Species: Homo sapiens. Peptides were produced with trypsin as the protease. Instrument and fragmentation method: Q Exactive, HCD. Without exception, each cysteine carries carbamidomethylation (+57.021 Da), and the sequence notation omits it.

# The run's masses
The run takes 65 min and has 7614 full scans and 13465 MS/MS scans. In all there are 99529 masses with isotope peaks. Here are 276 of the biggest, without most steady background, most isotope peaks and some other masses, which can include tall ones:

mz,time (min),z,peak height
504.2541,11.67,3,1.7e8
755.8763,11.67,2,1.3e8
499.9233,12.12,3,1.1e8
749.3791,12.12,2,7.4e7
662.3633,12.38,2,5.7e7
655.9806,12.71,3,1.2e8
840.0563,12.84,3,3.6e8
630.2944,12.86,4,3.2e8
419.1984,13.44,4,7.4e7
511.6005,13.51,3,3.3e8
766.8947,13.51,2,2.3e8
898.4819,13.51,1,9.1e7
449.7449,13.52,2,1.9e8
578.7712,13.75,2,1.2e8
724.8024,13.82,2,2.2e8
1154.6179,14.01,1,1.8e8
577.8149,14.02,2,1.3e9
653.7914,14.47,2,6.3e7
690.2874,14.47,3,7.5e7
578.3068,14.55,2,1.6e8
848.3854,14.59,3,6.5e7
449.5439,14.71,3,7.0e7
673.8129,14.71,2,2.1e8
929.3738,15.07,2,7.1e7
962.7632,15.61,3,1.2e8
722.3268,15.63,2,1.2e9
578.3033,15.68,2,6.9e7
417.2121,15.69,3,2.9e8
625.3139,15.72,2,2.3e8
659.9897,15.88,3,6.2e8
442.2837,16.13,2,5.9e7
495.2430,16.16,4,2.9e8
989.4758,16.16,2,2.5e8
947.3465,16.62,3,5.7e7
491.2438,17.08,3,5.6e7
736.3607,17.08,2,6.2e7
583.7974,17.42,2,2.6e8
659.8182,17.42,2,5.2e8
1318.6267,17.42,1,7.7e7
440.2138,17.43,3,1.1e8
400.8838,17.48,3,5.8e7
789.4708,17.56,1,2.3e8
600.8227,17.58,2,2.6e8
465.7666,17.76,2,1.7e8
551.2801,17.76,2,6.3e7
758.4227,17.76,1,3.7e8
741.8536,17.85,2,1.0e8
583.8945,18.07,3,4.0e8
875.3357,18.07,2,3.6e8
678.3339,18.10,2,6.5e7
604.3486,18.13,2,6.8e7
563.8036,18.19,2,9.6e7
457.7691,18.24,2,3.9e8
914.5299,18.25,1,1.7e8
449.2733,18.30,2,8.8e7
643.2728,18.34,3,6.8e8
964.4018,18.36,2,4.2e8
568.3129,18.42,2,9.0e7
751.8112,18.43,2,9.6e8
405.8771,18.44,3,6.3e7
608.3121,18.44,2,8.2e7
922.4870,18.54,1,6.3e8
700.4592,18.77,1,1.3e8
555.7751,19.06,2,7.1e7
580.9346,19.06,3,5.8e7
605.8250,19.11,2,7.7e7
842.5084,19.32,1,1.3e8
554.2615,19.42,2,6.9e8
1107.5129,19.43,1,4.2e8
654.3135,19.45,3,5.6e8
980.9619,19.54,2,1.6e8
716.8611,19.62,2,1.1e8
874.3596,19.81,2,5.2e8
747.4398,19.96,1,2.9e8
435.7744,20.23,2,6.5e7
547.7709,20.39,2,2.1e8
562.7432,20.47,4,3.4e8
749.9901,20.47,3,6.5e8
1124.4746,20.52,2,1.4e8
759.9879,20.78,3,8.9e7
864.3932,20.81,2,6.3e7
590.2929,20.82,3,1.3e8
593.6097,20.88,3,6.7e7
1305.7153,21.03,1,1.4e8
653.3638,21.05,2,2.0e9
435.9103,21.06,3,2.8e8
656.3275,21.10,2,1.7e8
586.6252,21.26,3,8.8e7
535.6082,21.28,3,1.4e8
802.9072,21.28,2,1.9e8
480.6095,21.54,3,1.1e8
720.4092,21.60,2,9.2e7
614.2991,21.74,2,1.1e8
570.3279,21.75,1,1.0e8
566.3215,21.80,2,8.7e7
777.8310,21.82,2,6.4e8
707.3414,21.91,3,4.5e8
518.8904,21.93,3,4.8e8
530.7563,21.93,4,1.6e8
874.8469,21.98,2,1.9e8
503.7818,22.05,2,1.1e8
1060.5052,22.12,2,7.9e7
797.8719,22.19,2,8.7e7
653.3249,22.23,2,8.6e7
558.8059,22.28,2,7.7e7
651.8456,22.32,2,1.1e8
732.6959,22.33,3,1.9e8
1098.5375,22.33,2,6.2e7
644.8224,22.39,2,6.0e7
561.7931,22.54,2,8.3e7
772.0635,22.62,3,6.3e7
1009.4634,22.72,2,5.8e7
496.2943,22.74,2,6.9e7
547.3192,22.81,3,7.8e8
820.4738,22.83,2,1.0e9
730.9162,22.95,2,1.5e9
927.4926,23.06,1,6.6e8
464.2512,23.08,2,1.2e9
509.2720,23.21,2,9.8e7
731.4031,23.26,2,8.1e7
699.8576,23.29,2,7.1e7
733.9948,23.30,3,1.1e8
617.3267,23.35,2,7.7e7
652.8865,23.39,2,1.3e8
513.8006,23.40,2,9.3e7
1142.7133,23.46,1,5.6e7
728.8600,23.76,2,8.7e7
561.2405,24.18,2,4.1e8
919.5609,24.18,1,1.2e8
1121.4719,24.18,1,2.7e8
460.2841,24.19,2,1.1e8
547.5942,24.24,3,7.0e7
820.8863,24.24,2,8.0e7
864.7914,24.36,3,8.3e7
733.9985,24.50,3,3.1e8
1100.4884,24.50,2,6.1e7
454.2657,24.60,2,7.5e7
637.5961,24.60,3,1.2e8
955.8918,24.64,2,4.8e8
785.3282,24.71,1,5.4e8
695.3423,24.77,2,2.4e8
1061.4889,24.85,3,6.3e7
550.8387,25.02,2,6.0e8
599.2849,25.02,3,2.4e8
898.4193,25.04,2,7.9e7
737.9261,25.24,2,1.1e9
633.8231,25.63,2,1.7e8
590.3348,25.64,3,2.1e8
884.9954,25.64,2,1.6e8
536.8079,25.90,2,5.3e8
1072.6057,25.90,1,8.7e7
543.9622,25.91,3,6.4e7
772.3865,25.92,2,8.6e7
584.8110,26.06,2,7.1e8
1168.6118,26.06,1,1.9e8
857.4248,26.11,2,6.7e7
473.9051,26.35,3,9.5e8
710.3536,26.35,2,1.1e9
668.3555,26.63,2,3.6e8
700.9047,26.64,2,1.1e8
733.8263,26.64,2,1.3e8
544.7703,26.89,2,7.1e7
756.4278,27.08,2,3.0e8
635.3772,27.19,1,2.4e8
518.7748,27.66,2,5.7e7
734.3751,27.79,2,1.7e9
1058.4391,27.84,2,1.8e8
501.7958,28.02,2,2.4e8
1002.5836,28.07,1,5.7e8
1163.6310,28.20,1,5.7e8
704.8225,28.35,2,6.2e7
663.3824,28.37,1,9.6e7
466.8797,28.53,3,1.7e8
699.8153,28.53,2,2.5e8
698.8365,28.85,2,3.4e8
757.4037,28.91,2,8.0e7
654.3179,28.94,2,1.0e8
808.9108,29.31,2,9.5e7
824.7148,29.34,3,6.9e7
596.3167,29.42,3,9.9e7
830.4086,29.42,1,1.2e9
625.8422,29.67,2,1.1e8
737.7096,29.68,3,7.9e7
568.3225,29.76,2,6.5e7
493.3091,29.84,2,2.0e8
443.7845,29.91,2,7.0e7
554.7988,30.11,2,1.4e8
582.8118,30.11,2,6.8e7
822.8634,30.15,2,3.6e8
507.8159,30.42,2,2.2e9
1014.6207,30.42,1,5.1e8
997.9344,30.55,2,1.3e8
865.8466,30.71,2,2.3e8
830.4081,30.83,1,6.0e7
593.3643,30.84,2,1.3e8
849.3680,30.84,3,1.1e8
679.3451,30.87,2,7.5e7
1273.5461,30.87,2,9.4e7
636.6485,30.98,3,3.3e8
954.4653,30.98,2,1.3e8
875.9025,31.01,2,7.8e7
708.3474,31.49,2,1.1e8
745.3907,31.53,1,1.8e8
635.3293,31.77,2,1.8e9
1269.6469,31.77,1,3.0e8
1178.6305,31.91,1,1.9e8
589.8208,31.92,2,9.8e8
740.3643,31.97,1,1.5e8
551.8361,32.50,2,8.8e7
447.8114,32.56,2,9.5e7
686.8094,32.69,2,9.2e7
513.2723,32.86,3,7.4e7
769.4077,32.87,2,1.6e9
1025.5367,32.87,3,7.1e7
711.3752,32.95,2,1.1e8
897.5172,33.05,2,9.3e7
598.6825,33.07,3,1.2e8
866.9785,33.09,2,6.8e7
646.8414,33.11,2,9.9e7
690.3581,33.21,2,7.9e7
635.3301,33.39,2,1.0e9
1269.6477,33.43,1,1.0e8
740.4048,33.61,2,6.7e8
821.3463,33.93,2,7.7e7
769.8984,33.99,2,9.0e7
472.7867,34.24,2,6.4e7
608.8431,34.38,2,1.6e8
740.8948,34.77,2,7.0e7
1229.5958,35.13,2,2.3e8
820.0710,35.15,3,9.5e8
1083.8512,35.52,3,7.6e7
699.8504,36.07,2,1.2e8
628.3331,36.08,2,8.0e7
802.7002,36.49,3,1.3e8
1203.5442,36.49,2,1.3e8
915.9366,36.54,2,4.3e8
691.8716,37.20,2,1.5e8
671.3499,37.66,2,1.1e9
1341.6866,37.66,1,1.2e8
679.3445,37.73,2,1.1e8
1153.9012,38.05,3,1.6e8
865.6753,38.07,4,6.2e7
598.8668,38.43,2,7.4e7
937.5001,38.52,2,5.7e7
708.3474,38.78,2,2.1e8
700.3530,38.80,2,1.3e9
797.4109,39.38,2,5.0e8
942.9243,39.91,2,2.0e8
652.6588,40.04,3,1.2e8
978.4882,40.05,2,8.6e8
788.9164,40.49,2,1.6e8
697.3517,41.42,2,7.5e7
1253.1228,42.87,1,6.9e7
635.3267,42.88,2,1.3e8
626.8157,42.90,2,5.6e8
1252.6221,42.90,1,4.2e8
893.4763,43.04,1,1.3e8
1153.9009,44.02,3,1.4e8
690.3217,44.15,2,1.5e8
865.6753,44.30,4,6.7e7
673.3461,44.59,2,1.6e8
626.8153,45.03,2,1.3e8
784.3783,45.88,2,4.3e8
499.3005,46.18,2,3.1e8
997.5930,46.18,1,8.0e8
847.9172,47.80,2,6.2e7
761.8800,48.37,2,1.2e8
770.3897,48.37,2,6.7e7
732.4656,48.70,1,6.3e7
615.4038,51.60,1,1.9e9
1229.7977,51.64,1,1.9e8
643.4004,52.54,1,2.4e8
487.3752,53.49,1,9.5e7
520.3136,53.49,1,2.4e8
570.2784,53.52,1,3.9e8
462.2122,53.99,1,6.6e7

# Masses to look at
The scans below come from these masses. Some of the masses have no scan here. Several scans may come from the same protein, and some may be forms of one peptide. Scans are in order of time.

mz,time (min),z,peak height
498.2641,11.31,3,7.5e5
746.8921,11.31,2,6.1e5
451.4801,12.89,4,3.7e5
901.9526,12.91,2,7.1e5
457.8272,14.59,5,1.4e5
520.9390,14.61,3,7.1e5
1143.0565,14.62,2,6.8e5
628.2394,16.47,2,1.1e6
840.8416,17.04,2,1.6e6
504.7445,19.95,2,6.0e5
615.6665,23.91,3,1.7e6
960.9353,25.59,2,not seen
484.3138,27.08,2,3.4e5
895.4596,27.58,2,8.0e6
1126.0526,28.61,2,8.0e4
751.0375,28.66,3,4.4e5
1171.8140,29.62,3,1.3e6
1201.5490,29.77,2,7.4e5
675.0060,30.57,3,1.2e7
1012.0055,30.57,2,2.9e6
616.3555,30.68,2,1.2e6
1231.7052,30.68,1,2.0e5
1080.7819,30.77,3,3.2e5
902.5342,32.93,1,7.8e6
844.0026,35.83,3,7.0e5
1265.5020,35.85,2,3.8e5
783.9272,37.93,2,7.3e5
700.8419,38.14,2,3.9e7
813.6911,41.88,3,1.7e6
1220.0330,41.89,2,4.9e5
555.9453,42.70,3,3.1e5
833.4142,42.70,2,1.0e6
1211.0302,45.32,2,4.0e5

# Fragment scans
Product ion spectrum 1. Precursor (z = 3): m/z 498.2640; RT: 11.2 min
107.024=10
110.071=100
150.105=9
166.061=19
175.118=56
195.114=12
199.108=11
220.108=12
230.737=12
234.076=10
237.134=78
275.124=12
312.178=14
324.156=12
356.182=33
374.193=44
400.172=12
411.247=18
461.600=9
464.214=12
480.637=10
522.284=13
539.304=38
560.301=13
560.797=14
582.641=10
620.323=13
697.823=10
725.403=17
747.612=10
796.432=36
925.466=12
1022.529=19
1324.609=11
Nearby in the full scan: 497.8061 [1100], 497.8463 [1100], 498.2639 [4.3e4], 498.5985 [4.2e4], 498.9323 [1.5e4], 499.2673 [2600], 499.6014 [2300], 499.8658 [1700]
Candidate peptides:
- VHHPPEASVQVHR - confident
Fragment ions: imm(H) at 110.071, b2 at 237.134, y1 at 175.118, b3 at 374.193, y4 at 539.304, y7 at 796.432, b3-H2O at 356.182, y9 at 1022.529, y3 at 411.247, y6 at 725.403, y10++ isotope at 560.797, y2 at 312.178, y10++ at 560.301, y4-NH3 at 522.284, y11-NH3++ at 620.323, int PPE at 324.156, int HH at 275.124, int PP at 195.114

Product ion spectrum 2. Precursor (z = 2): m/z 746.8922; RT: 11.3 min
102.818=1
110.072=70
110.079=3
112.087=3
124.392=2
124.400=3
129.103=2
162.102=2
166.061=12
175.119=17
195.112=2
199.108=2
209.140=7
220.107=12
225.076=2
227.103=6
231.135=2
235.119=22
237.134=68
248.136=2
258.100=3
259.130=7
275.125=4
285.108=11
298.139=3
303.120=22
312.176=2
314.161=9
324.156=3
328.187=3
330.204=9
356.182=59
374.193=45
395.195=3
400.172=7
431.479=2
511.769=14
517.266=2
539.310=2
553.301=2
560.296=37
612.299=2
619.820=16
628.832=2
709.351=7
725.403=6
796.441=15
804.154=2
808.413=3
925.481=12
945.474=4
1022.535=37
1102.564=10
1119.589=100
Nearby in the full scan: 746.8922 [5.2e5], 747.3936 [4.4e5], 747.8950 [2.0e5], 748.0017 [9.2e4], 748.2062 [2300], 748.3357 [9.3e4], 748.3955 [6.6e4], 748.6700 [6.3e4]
Same neutral mass as scan 1, in a different charge state and at about the same time. The peaks in common include that scan's b3, y1, y2, y4, y6, y7, y9 and y10++.
Candidate peptides:
- VHHPPEASVQVHR - confident
Fragment ions: y10 at 1119.589, imm(H) at 110.072, b2 at 237.134, b3-H2O at 356.182, b3 at 374.193, y10++ at 560.296, y9 at 1022.535, int HP at 235.119, y1 at 175.119, y11-H2O++ at 619.820, y7 at 796.441, y9++ at 511.769, y8 at 925.481, y10-NH3 at 1102.564, a2 at 209.140, int PE at 227.103, y6 at 725.403, int HH at 275.125, int PPEA at 395.195, int PEA at 298.139, int PPE at 324.156, imm(R-NH3) at 112.087, int PEASVQ at 612.299, y11++ at 628.832, y4 at 539.310, int PP at 195.112, y2 at 312.176, int PE-CO at 199.108

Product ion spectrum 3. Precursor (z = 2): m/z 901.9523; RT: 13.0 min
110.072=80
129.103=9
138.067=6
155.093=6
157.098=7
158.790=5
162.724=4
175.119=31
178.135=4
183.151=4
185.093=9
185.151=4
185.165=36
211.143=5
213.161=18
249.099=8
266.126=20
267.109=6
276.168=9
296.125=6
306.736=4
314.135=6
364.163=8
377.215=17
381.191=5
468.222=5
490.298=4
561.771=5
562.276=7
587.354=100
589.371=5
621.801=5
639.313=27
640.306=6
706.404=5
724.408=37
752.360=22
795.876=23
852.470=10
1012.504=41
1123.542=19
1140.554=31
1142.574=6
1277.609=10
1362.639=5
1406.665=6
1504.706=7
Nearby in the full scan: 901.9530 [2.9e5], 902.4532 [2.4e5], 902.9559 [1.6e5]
Candidate peptides:
- LVSPEHQCQHPLTTR - confident
Fragment ions: y5 at 587.354, imm(H) at 110.072, y8 at 1012.504, y6 at 724.408, a2 at 185.165, y1 at 175.119, y9 at 1140.554, y10++ at 639.313, y13++ at 795.876, y12++ at 752.360, int HQ at 266.126, y9-NH3 at 1123.542, b2 at 213.161, y3 at 377.215, y7 at 852.470, y10 at 1277.609, y2 at 276.168, int SP at 185.093, int EH-H2O at 249.099, int PEH at 364.163, y9-NH3++ at 562.276, int SP-CO at 157.098, int SPE at 314.135, y11 at 1406.665, int SPE-H2O at 296.125, int EH at 267.109, int PL at 211.143, y9-H2O++ at 561.771, y6-H2O at 706.404, int PL-CO at 183.151, y4 at 490.298

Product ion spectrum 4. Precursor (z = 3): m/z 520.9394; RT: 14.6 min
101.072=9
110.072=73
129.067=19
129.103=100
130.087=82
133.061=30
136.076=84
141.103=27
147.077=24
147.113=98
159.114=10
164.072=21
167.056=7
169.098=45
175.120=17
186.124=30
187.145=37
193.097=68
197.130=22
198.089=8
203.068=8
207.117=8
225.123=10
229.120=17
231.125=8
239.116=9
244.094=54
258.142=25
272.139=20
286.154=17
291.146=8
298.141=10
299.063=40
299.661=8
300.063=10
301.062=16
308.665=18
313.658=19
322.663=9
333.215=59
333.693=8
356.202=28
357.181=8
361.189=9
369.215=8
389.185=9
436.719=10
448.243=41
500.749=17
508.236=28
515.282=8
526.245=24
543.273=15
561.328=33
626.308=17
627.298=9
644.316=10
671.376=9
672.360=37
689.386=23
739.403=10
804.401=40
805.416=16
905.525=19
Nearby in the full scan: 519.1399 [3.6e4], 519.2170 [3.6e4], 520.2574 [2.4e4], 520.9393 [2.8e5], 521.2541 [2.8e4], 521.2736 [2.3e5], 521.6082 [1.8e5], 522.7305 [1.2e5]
Candidate peptides: none found

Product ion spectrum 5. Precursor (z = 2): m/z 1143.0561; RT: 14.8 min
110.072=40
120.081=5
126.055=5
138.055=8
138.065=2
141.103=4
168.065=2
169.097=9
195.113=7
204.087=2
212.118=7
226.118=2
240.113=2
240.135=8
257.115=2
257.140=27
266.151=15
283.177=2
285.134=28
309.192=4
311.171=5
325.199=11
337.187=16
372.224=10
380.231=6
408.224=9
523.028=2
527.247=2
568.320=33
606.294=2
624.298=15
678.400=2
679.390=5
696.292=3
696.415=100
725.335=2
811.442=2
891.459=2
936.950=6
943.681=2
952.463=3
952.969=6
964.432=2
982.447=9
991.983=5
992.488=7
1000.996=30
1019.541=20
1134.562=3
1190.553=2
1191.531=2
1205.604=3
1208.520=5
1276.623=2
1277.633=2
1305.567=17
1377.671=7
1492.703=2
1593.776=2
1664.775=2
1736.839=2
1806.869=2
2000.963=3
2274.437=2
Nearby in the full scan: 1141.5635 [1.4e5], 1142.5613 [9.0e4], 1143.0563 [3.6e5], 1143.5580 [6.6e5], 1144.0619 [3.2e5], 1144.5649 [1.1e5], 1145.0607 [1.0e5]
Candidate peptides:
- HFPPAAATDTAADAHDPARPGAK - confident
Fragment ions: y7 at 696.415, imm(H) at 110.072, y21++ at 1000.996, b2 at 285.134, a2 at 257.140, y10 at 1019.541, int PPAA at 337.187, int PPA at 266.151, int PAR at 325.199, y4 at 372.224, int PPAAA at 408.224, int PA at 169.097, int PAA at 240.135, y21-NH3++ at 992.488, y14 at 1377.671, int PP at 195.113, y20++ isotope at 952.969, y7-NH3 at 679.390, int PAAA at 311.171, imm(F) at 120.081, y21-H2O++ at 991.983, int PA-CO at 141.103, y12 at 1205.604, y11 at 1134.562, y20++ at 952.463, y21 at 2000.963, y17 at 1664.775, y16 at 1593.776, int PAAATD at 527.247, y8 at 811.442, y13 isotope at 1277.633, int PGA at 226.118, y15 at 1492.703, y13 at 1276.623, y19 at 1806.869

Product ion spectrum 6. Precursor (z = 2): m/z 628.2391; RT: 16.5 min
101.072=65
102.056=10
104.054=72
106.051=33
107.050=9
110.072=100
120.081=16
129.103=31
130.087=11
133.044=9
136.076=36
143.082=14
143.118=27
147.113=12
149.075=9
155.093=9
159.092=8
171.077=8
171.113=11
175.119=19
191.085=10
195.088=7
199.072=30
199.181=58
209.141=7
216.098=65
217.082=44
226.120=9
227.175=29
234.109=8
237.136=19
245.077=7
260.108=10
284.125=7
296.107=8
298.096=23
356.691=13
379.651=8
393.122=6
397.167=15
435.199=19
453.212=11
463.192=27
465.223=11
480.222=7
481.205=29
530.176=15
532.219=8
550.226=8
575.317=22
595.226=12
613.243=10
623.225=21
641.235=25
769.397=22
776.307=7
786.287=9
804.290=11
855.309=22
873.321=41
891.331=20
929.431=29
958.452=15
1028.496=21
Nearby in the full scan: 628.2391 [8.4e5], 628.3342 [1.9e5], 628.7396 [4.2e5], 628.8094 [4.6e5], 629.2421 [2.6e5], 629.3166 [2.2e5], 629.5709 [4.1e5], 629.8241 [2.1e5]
Candidate peptides:
- EDVHCYSMQS - confident
Fragment ions: imm(H) at 110.072, imm(M) at 104.054, imm(Q) at 101.072, y2-H2O at 216.098, a2 at 217.082, b7-H2O at 873.321, imm(Y) at 136.076, y1 at 106.051, b4 at 481.205, b4-H2O at 463.192, b5 at 641.235, int HC at 298.096, b5-H2O at 623.225, b7 at 891.331, int VH at 237.136, int VHC at 397.167, a4 at 453.212, a5 at 613.243, a1 at 102.056, int MQ at 260.108, b6-H2O at 786.287, imm(C(cam)) at 133.044, y2 at 234.109, b2 at 245.077, int VH-CO at 209.141

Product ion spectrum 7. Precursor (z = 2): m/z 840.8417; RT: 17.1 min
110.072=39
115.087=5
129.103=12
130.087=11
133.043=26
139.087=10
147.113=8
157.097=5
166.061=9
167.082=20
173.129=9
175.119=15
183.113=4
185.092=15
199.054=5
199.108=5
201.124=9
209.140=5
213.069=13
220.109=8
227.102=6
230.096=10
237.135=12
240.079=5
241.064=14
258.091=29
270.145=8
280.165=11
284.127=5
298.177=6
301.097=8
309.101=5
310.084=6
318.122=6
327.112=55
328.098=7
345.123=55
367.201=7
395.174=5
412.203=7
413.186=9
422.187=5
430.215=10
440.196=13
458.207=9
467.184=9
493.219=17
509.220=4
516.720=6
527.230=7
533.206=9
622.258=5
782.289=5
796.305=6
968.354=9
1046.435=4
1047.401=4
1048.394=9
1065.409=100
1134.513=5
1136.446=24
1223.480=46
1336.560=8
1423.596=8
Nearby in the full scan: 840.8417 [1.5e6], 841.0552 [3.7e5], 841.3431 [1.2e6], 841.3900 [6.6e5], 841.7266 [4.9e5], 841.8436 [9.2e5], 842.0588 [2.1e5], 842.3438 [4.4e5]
Candidate peptides:
- CPSLSAPEGCESACR - confident
Fragment ions: y9 at 1065.409, b3 at 345.123, b3-H2O at 327.112, y11 at 1223.480, b2 at 258.091, a1 at 133.043, y10 at 1136.446, int PS-H2O at 167.082, y4 at 493.219, int PS at 185.092, y1 at 175.119, b4-H2O at 440.196, int PSL-H2O at 280.165, a2 at 230.096, a4 at 430.215, int SL-CO at 173.129, y8 at 968.354, int SL at 201.124, b4 at 458.207, y9++ at 533.206, y12 at 1336.560, y13 at 1423.596, b5-H2O at 527.230, int PE at 227.102, int PSL at 298.177, y2-NH3 at 318.122, b2-H2O at 240.079, y6 at 782.289, int PEG at 284.127, int PE-CO at 199.108, y5 at 622.258, int PS-CO at 157.097, int SL-H2O at 183.113, y9-H2O at 1047.401

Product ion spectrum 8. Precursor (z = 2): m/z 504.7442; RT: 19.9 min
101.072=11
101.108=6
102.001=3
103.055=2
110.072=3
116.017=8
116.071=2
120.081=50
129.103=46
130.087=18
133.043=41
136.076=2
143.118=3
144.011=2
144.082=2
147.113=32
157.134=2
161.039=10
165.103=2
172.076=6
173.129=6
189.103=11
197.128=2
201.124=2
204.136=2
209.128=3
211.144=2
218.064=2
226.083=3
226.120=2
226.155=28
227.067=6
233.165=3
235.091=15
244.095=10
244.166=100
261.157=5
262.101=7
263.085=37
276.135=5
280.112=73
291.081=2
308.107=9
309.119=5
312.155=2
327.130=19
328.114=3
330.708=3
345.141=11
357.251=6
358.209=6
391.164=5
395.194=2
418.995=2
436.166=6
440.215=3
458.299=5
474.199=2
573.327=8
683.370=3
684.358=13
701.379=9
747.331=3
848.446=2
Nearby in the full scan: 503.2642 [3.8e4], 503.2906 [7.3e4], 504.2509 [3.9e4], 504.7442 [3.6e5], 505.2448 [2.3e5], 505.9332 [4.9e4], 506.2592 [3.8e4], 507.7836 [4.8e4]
Candidate peptides:
- CFQDTLPK - confident
Fragment ions: y2 at 244.166, a2 at 280.112, imm(F) at 120.081, y1-H2O at 129.103, a1 at 133.043, y1 at 147.113, y2-H2O at 226.155, int QDT-H2O at 327.130, y1-NH3 at 130.087, y6-NH3 at 684.358, imm(Q) at 101.072, int QDT at 345.141, int QD at 244.095, y6 at 701.379, b2 at 308.107, y5 at 573.327, imm(K) at 101.108, b3 at 436.166, y3 at 357.251, int FQ at 276.135, int FQD at 391.164, y4 at 458.299, y6-H2O at 683.370, y7 at 848.446, int LP at 211.144

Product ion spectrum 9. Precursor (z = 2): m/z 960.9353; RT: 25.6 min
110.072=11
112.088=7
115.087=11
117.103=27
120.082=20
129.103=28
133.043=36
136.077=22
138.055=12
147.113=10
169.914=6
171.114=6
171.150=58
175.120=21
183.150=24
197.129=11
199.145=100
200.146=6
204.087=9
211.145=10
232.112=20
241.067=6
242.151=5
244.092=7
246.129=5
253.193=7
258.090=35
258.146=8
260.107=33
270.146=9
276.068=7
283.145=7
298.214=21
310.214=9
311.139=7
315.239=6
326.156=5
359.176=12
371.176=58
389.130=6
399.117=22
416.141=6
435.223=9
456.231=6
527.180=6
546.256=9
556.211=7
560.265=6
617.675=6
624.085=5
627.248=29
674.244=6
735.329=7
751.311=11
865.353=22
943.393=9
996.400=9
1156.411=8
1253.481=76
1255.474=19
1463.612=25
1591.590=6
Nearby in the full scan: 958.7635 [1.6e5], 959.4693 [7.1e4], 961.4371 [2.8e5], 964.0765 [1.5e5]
Candidate peptides:
- VVVCPLPCMNGGQCSSR - confident
Fragment ions: b2 at 199.145, y11 at 1253.481, int CPL at 371.176, a2 at 171.150, imm(C(cam)) at 133.043, y11++ at 627.248, y13 at 1463.612, y8 at 865.353, y1 at 175.120, b3 at 298.214, int VVC at 359.176, y7 at 751.311, y9 at 996.400, y10 at 1156.411, imm(R-NH3) at 112.088, int PCM at 389.130, b2 isotope at 200.146

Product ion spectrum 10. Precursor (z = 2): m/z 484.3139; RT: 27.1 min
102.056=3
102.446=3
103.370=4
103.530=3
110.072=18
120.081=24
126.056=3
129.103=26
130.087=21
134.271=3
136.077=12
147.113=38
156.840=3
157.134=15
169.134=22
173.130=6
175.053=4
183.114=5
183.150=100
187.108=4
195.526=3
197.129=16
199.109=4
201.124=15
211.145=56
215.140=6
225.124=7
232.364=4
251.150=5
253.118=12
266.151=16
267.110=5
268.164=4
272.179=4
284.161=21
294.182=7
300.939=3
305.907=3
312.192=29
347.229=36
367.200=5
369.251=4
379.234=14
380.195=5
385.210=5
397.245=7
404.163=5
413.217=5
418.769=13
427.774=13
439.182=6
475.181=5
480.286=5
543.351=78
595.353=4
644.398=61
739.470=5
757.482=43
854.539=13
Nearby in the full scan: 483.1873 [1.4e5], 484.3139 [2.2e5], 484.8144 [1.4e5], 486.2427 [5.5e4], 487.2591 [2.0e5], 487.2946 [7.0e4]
Candidate peptides:
- LPLTPVSLK - confident
Fragment ions: a2 at 183.150, y5 at 543.351, y6 at 644.398, b2 at 211.145, y7 at 757.482, y1 at 147.113, y3 at 347.229, int PLT at 312.192, y1-H2O at 129.103, int PV-CO at 169.134, int PVS at 284.161, y1-NH3 at 130.087, int PV at 197.129, int PVS-H2O at 266.151, int SL at 201.124, y8-H2O++ at 418.769, y8++ at 427.774, y8 at 854.539, int PVSL at 397.245, int PLT-H2O at 294.182, y4-NH3++ at 215.140, int SL-CO at 173.130, y7-H2O at 739.470, int TPVS at 385.210, int SL-H2O at 183.114, int VS at 187.108, y5++ at 272.179, int TP at 199.109

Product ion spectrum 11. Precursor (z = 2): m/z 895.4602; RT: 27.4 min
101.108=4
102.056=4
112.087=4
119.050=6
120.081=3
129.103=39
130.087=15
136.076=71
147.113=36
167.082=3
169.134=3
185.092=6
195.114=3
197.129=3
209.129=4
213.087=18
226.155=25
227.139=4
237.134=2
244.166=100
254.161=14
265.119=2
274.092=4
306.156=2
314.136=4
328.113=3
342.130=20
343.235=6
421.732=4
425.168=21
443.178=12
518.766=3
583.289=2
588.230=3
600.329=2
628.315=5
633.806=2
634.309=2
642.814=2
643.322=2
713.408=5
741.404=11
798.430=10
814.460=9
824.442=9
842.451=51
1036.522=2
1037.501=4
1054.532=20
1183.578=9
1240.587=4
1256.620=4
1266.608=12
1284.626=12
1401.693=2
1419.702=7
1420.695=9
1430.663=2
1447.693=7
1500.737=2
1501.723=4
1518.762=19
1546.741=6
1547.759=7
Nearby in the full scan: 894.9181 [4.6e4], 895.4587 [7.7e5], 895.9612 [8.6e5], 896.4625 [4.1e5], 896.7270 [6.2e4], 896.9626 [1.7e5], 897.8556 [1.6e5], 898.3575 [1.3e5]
Candidate peptides: not identified

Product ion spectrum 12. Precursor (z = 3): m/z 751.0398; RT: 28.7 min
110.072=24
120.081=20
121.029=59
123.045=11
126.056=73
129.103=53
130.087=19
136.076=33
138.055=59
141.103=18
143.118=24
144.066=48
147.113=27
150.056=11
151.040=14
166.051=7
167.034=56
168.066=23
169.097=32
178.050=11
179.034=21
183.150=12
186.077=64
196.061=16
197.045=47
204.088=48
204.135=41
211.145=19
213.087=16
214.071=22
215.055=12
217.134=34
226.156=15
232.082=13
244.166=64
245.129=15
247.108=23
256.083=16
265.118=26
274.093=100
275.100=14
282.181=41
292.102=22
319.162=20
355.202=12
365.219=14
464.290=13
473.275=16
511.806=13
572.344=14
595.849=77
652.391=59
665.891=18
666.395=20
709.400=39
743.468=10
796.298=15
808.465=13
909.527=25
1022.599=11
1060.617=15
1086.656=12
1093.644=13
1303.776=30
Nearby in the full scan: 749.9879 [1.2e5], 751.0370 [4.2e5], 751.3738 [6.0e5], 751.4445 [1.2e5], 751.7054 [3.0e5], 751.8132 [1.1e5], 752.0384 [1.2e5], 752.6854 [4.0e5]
Candidate peptides:
- LPALTVHVTQPK, carrying O-linked sugar of composition HexNAc1Hex1NeuAc2 (+947.323 Da) at an undetermined site - fairly confident
Fragment ions: ox NeuAc-H2O at 274.093, y11++ at 595.849, ox HexNAc-H2O at 186.077, y2 at 244.166, Y0++ at 652.391, ox HexNAc fragment at 138.055, y1-H2O at 129.103, ox HexNAc at 204.088, ox HexNAc fragment at 144.066, b3 at 282.181, y6 at 709.400, int PA at 169.097, Y0 at 1303.776, y1 at 147.113, y8 at 909.527, imm(H) at 110.072, ox HexNAc-2H2O at 168.066, ox NeuAc at 292.102, y1-NH3 at 130.087, b2 at 211.145, int PA-CO at 141.103, y4 at 473.275, b10 at 1060.617, y2-H2O at 226.156, y5 at 572.344, y10+++ at 365.219, y7 at 808.465, y10 at 1093.644, y9++ at 511.806, y6++ at 355.202, a2 at 183.150, y9 at 1022.599

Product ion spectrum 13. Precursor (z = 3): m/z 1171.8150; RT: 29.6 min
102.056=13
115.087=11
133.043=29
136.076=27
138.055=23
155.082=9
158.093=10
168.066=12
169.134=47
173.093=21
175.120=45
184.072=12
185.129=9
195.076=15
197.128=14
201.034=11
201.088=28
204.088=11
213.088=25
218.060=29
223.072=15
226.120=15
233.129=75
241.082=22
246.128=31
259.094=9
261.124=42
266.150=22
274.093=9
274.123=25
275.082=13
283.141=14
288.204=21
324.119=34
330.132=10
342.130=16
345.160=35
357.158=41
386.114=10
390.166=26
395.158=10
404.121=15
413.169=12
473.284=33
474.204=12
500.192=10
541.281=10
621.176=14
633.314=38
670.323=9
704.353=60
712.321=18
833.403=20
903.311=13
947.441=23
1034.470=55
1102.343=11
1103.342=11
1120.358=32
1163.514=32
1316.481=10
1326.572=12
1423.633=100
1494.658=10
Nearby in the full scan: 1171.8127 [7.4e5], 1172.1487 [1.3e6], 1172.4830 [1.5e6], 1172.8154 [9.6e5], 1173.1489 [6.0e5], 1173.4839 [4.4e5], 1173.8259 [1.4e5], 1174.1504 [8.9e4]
Candidate peptides:
- GCGEGCGPQGCPVCLAEETAPYESNEACGQLR - confident
Fragment ions: y12 at 1423.633, int PY-CO at 233.129, y6 at 704.353, y9 at 1034.470, int PV-CO at 169.134, y1 at 175.120, int PY at 261.124, int CPV at 357.158, y5 at 633.314, int CLA at 345.160, y4 at 473.284, b11 at 1120.358, y10 at 1163.514, int CL-CO at 246.128, imm(C(cam)) at 133.043, b2 at 218.060, int AE at 201.088, imm(Y) at 136.076, int PYE at 390.166, int CL at 274.123, y8 at 947.441, int EE-H2O at 241.082, y2 at 288.204, int TA at 173.093, y7 at 833.403, y12++ at 712.321, b4 at 404.121, int PQ at 226.120, int PV at 197.128, b6 at 621.176, int GPQ at 283.141, b9 at 903.311, b3 at 275.082, imm(E) at 102.056, int CLAE at 474.204, y11 at 1326.572, b11-NH3 at 1103.342, b11-H2O at 1102.343, int AEE at 330.132, y13 at 1494.658, y1-NH3 at 158.093, b13 at 1316.481, b4-H2O at 386.114, int PVCLA at 541.281, int PVCLAE at 670.323, int LA at 185.129, int GP at 155.082, int EE at 259.094

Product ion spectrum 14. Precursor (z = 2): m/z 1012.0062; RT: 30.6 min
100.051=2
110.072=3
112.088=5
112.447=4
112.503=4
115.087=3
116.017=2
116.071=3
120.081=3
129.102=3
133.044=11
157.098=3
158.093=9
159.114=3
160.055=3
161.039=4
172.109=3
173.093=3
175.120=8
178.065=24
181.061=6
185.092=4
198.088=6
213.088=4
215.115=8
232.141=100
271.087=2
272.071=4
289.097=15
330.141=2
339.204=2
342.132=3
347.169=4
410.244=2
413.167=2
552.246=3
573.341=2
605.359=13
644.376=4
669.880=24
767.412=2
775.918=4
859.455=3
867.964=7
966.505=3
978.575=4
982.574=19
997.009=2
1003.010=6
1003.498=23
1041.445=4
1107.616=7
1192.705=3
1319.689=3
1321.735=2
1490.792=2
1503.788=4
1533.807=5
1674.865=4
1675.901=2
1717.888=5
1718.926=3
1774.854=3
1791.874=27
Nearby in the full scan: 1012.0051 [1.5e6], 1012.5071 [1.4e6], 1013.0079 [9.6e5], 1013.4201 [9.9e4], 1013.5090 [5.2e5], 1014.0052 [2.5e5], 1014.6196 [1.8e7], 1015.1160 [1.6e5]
Candidate peptides:
- CQPSPDEARPLQALLDGR - confident
Fragment ions: y2 at 232.141, b16 at 1791.874, y12++ at 669.880, p-NH3++ at 1003.498, y9 at 982.574, b2 at 289.097, y11++ at 605.359, a1 at 133.044, y1-NH3 at 158.093, y1 at 175.120, y2-NH3 at 215.115, y16++ at 867.964, p-H2O++ at 1003.010, y14-NH3 at 1533.807, imm(R-NH3) at 112.088, y16-NH3 at 1717.888, int PS at 185.092, int PD at 213.088, y3 at 347.169, y14++ at 775.918, b2-NH3 at 272.071, b9 at 1041.445, y6 at 644.376, int PDE at 342.132, b16-NH3 at 1774.854, y16-NH3++ at 859.455, int PS-CO at 157.098, y5 at 573.341, int PLQ at 339.204, y14-NH3++ at 767.412, b2-H2O at 271.087, y12-NH3 at 1321.735, y3-NH3 at 330.141, int PLQA at 410.244, int PDEA at 413.167

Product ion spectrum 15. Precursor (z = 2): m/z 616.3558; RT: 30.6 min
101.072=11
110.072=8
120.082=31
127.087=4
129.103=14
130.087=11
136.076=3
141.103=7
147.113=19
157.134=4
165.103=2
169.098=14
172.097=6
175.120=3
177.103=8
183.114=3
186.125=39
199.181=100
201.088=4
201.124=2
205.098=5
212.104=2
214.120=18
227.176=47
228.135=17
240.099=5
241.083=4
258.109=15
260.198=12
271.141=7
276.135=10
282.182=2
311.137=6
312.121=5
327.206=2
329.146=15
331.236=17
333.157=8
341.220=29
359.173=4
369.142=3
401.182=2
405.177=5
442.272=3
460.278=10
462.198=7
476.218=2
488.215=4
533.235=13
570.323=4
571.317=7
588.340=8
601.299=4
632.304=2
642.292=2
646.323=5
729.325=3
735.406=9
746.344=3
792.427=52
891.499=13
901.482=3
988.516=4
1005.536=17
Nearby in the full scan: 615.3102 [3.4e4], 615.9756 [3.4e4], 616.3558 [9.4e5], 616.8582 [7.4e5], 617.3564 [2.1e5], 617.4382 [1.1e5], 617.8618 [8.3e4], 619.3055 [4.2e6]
Candidate peptides:
- LLNVGFQEALK - confident
Fragment ions: a2 at 199.181, y7 at 792.427, b2 at 227.176, int NV-CO at 186.125, imm(F) at 120.082, b3 at 341.220, y1 at 147.113, int NV at 214.120, int LN at 228.135, y9 at 1005.536, y3 at 331.236, int QE at 258.109, int QEA at 329.146, y1-H2O at 129.103, y8 at 891.499, y2 at 260.198, imm(Q) at 101.072, y1-NH3 at 130.087, y4 at 460.278, int FQ at 276.135, y6 at 735.406, y5 at 588.340, int GFQ at 333.157, int GF-CO at 177.103, int GFQE at 462.198, int NVG at 271.141, int QEA-H2O at 311.137, int GF at 205.098, int FQE at 405.177, int QE-H2O at 240.099, y9-NH3 at 988.516, int EA at 201.088, y5-H2O at 570.323, b8 at 901.482, y4-H2O at 442.272, int FQEA at 476.218, int LNV at 327.206

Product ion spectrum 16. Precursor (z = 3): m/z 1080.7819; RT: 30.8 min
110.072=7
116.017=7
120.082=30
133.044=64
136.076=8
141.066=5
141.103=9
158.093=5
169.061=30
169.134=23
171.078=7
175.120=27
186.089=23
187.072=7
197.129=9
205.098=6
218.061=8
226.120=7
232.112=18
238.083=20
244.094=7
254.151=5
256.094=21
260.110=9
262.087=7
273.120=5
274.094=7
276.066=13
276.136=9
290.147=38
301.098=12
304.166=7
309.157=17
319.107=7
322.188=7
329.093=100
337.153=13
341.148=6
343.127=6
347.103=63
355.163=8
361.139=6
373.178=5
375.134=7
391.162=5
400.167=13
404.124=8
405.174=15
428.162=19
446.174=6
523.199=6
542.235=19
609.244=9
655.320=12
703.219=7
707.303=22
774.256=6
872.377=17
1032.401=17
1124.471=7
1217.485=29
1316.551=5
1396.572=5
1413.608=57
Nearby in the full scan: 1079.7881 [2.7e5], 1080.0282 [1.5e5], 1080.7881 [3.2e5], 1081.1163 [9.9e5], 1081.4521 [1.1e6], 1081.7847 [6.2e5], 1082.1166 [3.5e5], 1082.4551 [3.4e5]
Candidate peptides:
- EGCVCDAGFVLSGDTCVPVGQCGCLHDDR - fairly confident
Fragment ions: b3-H2O at 329.093, imm(C(cam)) at 133.044, b3 at 347.103, y12 at 1413.608, y2 at 290.147, imm(F) at 120.082, b2-H2O at 169.061, y10 at 1217.485, y1 at 175.120, int GQ at 186.089, int VP-CO at 169.134, y12++ at 707.303, b4-H2O at 428.162, y4 at 542.235, int CV-CO at 232.112, y8 at 1032.401, y7 at 872.377, y3 at 405.174, int CD at 276.066, y5 at 655.320, y10++ at 609.244, int CV at 260.110, int VP at 197.129, int AGF at 276.136, int GC at 218.061, int CDAG at 404.124, a3 at 319.107, b2 at 187.072, int TC at 262.087, int GFV at 304.166, int VCD at 375.134, imm(H) at 110.072, b6-H2O at 703.219, int DAG at 244.094, int GF at 205.098, b7-H2O at 774.256, b4 at 446.174, int SGDT at 361.139, int PVG at 254.151, int DAGF at 391.162, y11 at 1316.551, y12-NH3 at 1396.572, y2-NH3 at 273.120, y1-NH3 at 158.093

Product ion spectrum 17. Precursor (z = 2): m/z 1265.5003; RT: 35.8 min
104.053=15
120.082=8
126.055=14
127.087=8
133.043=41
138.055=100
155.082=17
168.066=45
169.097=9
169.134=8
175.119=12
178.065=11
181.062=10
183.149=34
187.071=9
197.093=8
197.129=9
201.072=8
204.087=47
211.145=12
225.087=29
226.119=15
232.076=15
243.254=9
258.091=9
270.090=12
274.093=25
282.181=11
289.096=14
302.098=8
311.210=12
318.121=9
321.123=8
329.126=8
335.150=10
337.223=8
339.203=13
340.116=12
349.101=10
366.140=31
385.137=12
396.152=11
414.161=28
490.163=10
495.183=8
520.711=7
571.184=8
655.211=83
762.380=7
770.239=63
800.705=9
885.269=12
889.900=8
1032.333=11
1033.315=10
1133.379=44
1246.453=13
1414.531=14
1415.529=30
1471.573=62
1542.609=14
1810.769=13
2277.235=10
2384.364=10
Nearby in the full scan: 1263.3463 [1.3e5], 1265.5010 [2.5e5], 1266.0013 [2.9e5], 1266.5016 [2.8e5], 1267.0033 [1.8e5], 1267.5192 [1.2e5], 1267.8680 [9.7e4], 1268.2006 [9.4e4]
Candidate peptides:
- GEDGMCAGPLAGPALTFDDCCCR - confident
Fragment ions: y4 at 655.211, y5 at 770.239, y12 at 1471.573, y8 at 1133.379, imm(C(cam)) at 133.043, imm(M) at 104.053, int AGP at 226.119, y13 at 1542.609, int CAG at 289.096, int AGPL at 339.203, y9 at 1246.453, y6 at 885.269, y1 at 175.119, y7 at 1032.333, int PLA at 282.181, y2 at 335.150, b5 at 490.163, int GMC at 349.101, b2 at 187.071, y2-NH3 at 318.121, y3 at 495.183, b3 at 302.098, imm(F) at 120.082

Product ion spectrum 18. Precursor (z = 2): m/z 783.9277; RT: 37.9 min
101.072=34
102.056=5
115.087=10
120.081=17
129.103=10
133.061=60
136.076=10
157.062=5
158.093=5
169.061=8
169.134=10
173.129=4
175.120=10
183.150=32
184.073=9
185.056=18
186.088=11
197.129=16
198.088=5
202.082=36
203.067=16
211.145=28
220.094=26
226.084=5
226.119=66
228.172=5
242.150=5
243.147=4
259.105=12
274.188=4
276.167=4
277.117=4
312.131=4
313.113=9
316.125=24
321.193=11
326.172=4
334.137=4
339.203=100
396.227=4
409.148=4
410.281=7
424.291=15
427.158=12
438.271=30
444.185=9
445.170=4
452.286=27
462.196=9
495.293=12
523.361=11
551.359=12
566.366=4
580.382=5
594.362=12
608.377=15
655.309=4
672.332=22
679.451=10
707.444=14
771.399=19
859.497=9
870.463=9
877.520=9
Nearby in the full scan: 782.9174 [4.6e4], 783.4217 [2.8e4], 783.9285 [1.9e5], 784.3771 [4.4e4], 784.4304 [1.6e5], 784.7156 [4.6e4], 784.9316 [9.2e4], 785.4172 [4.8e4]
Candidate peptides:
- LPQLVGVSTPLQGGSN - confident
Fragment ions: b3 at 339.203, int PQ at 226.119, y1 at 133.061, y2-H2O at 202.082, imm(Q) at 101.072, a2 at 183.150, int PQLV at 438.271, b2 at 211.145, b4 at 452.286, y2 at 220.094, y4-H2O at 316.125, y7 at 672.332, y2-NH3 at 203.067, a4 at 424.291, b6 at 608.377, b7 at 707.444, int PQLVGV at 594.362, b5 at 551.359, y3-H2O at 259.105, int PQLVG at 495.293, a5 at 523.361, b3-H2O at 321.193, int QG at 186.088, a7 at 679.451, b9-H2O at 877.520, y5 at 462.196, y5-H2O at 444.185, a6 at 580.382, int QL at 242.150, int QG-CO at 158.093, y4 at 334.137, y7-NH3 at 655.309, y5-NH3 at 445.170, y3 at 277.117, int PLQG at 396.227

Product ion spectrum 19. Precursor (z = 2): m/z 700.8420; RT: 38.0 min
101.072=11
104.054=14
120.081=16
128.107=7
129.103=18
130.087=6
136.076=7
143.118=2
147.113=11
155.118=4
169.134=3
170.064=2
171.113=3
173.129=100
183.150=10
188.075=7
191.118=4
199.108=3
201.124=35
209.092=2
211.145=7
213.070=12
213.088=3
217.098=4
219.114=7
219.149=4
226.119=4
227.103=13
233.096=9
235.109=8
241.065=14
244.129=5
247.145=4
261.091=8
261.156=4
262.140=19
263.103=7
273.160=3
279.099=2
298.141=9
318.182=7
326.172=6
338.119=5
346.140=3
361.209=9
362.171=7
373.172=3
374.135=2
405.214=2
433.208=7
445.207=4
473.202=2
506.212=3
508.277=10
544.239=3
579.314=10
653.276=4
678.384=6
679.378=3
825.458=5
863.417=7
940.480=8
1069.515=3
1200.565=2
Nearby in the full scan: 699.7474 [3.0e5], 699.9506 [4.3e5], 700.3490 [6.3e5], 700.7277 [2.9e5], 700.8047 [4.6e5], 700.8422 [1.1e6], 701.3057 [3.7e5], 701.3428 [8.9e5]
Candidate peptides: no reliable match

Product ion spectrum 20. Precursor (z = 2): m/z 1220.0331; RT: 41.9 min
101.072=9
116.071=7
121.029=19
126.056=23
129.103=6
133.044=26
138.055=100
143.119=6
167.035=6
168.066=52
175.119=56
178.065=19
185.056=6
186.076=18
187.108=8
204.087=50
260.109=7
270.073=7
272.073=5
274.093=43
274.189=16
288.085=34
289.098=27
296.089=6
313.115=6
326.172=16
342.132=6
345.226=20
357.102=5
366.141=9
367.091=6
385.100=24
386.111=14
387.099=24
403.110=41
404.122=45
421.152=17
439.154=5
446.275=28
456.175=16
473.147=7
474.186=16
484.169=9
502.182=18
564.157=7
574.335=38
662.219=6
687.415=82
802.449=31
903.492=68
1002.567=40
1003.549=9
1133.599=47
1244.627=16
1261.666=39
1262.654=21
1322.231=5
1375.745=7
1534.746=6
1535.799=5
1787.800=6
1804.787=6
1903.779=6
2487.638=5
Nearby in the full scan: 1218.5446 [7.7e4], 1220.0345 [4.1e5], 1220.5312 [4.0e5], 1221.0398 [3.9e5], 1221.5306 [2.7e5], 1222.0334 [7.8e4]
Candidate peptides:
- DN(deam)GDVCQDCIQMVTDIQTAVR - fairly confident
Fragment ions: y6 at 687.415, y8 at 903.492, y1 at 175.119, y10 at 1133.599, b4 at 403.110, y9 at 1002.567, y11 at 1261.666, y5 at 574.335, b3 at 288.085, y7 at 802.449, y4 at 446.275, int CQ at 289.098, imm(C(cam)) at 133.044, b4-H2O at 385.100, y3 at 345.226, b5 at 502.182, y2 at 274.189, a5 at 474.186, y11-NH3 at 1244.627, b5-H2O at 484.169, imm(Q) at 101.072, int VC at 260.109, b3-H2O at 270.073, int CQDC at 564.157, b6 at 662.219

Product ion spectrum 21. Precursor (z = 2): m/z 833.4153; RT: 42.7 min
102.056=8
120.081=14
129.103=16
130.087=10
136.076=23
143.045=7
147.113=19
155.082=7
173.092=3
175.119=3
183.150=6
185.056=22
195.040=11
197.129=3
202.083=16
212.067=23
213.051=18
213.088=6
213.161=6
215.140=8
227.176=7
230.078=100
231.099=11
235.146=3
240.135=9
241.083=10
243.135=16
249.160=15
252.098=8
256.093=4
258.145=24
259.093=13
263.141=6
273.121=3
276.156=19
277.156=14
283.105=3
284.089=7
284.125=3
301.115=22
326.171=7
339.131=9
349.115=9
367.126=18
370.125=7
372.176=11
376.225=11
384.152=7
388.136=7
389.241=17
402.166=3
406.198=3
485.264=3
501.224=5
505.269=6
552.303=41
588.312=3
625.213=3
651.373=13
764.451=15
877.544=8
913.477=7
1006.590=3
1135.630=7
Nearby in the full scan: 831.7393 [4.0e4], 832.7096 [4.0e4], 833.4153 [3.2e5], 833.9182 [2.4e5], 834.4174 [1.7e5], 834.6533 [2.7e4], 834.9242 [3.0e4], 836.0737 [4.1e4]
Candidate peptides:
- DNATEEEILVYLEK - confident
Fragment ions: b2 at 230.078, y4 at 552.303, y2-H2O at 258.145, b2-H2O at 212.067, imm(Y) at 136.076, b3 at 301.115, y1 at 147.113, y2 at 276.156, b2-NH3 at 213.051, y3 at 389.241, a2 at 202.083, int EI at 243.135, y1-H2O at 129.103, y6 at 764.451, int YL-CO at 249.160, int YL at 277.156, y5 at 651.373, int EE at 259.093, int TE at 231.099, int EEI at 372.176, int LVY at 376.225, int EE-H2O at 241.083, y1-NH3 at 130.087, imm(E) at 102.056, int EI-CO at 215.140, y7 at 877.544, int EEE-H2O at 370.125, int AT-H2O at 155.082, b3-NH3 at 284.089, int EEE at 388.136, y9 at 1135.630, b4-H2O at 384.152, int IL at 227.176, int VYLE at 505.269, int TE-H2O at 213.088, int VY at 263.141, int LV at 213.161, int EEEI at 501.224, y8 at 1006.590, int EEIL at 485.264, int AT at 173.092, a3 at 273.121, int YLE at 406.198, b4 at 402.166, b3-H2O at 283.105, int VY-CO at 235.146

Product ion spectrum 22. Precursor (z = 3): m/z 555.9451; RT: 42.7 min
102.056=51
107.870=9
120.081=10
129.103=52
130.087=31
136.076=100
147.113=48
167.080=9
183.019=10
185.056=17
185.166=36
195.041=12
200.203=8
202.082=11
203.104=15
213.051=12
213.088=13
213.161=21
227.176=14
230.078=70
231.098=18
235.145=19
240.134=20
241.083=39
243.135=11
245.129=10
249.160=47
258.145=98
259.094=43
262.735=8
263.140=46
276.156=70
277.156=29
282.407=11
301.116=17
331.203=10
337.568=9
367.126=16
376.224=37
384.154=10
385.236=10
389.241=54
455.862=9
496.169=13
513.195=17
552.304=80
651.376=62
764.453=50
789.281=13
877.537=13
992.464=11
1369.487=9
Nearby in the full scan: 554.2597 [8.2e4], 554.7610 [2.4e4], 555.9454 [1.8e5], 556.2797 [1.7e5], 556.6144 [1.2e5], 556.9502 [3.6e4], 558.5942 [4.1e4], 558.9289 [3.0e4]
The same neutral mass as scan 21, at another charge and at about the same time. Shared peaks include scan 21's b3, y1, y2, y3, y4, y5, y6 and y7.
Candidate peptides:
- DNATEEEILVYLEK - confident
Fragment ions: imm(Y) at 136.076, y2-H2O at 258.145, y4 at 552.304, b2 at 230.078, y2 at 276.156, y5 at 651.376, y3 at 389.241, y1-H2O at 129.103, imm(E) at 102.056, y6 at 764.453, y1 at 147.113, int YL-CO at 249.160, int VY at 263.140, int EE at 259.094, int EE-H2O at 241.083, int LVY at 376.224, int LV-CO at 185.166, y1-NH3 at 130.087, int YL at 277.156, int LV at 213.161, int VY-CO at 235.145, int TE at 231.098, b3 at 301.116, b5-H2O at 513.195, int TE-CO at 203.104, int IL at 227.176, y7 at 877.537, b7 at 789.281, int TE-H2O at 213.088, b2-NH3 at 213.051, int EI at 243.135, a2 at 202.082, b4-H2O at 384.154

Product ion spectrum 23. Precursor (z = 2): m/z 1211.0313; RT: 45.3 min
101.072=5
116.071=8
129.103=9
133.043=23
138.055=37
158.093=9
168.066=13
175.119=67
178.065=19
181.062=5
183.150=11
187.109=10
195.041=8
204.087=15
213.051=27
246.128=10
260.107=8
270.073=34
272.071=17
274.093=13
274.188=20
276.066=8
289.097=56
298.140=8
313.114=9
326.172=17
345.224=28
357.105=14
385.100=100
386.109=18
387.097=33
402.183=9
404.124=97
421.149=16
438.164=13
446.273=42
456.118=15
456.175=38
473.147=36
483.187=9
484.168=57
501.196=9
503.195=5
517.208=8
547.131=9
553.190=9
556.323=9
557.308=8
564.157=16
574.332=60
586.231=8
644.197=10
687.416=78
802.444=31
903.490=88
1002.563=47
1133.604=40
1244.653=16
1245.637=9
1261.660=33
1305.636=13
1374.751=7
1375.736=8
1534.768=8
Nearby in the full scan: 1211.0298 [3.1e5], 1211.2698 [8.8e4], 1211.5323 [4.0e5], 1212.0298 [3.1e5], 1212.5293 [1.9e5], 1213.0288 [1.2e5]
Relative to scan 20, the neutral mass is about 18.00 Da lighter. Recurring here: scan 20's y4, y5, y6, y7, y8, y9, y10 and y11. Moved by the same mass: that scan's b3 to 270.073, b4 to 385.100, b5 to 484.168.
Candidate peptides:
- DN(-nh3)GDVCQDCIQMVTDIQTAVR - leaning
Fragment ions: b4 at 385.100, int CQD at 404.124, y8 at 903.490, y6 at 687.416, y1 at 175.119, y5 at 574.332, b5 at 484.168, int CQ at 289.097, y9 at 1002.563, y4 at 446.273, y10 at 1133.604, a5 at 456.175, b3 at 270.073, y11 at 1261.660, y7 at 802.444, y3 at 345.224, b2 at 213.051, imm(C(cam)) at 133.043, y2 at 274.188, int CQDC at 564.157, a4 at 357.105, b6 at 644.197, y5-H2O at 556.323, y1-NH3 at 158.093, int CIQ at 402.183, int DC at 276.066, int VC at 260.107, y5-NH3 at 557.308, y13 at 1534.768, b2-H2O at 195.041, int QDCI at 517.208, y12 at 1374.751, int DVCQ at 503.195, imm(Q) at 101.072

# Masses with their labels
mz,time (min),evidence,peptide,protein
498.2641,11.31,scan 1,VHHPPEASVQVHR,LTBP3
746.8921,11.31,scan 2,VHHPPEASVQVHR,LTBP3
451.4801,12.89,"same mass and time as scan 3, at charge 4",LVSPEHQCQHPLTTR,LTBP3
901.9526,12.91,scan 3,LVSPEHQCQHPLTTR,LTBP3
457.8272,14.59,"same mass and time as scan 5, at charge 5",HFPPAAATDTAADAHDPARPGAK,-
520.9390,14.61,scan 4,unknown,-
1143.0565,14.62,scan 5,HFPPAAATDTAADAHDPARPGAK,-
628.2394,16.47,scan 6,EDVHCYSMQS,IGFBP3
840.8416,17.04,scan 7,CPSLSAPEGCESACR,FCGBP
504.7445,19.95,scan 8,CFQDTLPK,LTBP3
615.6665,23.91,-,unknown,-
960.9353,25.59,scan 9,VVVCPLPCMNGGQCSSR,LTBP3
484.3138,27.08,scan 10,LPLTPVSLK,OSMR
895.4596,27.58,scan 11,unknown,-
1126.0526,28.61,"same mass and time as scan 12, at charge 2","LPALTVHVTQPK, carrying O-linked sugar of composition HexNAc1Hex1NeuAc2 (+947.323 Da) at an undetermined site",PSAP
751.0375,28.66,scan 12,LPALTVHVTQPK with O-linked sugar of composition HexNAc1Hex1NeuAc2 (+947.323 Da) (unlocalised),PSAP
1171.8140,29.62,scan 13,GCGEGCGPQGCPVCLAEETAPYESNEACGQLR,FCGBP
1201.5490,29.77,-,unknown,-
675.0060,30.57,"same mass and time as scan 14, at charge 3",CQPSPDEARPLQALLDGR,IGFBP3
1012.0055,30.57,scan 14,CQPSPDEARPLQALLDGR,IGFBP3
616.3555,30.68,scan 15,LLNVGFQEALK,B4GALT1
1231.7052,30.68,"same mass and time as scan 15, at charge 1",LLNVGFQEALK,B4GALT1
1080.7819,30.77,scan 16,EGCVCDAGFVLSGDTCVPVGQCGCLHDDR,FCGBP
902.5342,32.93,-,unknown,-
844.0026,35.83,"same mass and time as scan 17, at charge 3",GEDGMCAGPLAGPALTFDDCCCR,LTBP3
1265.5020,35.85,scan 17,GEDGMCAGPLAGPALTFDDCCCR,LTBP3
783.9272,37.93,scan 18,LPQLVGVSTPLQGGSN,B4GALT1
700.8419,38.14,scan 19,unknown,-
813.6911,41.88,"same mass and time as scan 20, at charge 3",DN(deam)GDVCQDCIQMVTDIQTAVR,PSAP
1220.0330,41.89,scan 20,DN(deam)GDVCQDCIQMVTDIQTAVR,PSAP
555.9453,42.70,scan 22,DNATEEEILVYLEK,PSAP
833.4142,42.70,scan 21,DNATEEEILVYLEK,PSAP
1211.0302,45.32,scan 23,DN(-nh3)GDVCQDCIQMVTDIQTAVR (uncertain),"PSAP, if the peptide is right"

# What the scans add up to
- Scans 1, 2, 3, 8, 9 and 17: 5 peptides of Latent-transforming growth factor beta-binding protein 3 (LTBP3, Q9NS15). These scans cover residues 110-126, 232-244, 279-286, 408-422 and 1143-1165 of its 1303 residues.
- Scans 6 and 14: 2 peptides of Insulin-like growth factor-binding protein 3 (IGFBP3, P17936). These scans cover residues 94-111 and 281-290 of its 291 residues.
- Scans 7, 13 and 16: 3 peptides of IgGFc-binding protein (FCGBP, Q9Y6R7). These scans cover residues 2354-2397 and 5023-5054 of its 5405 residues.
- Scans 12, 20, 21 and 22: 3 peptides of Prosaposin (PSAP, P07602). These scans cover residues 79-92, 193-213 and 393-404 of its 524 residues. Scan 23 may belong here too.
- Scans 15 and 18: 2 peptides of Beta-1,4-galactosyltransferase 1 (B4GALT1, P15291). These scans cover residues 50-65 and 227-237 of its 398 residues.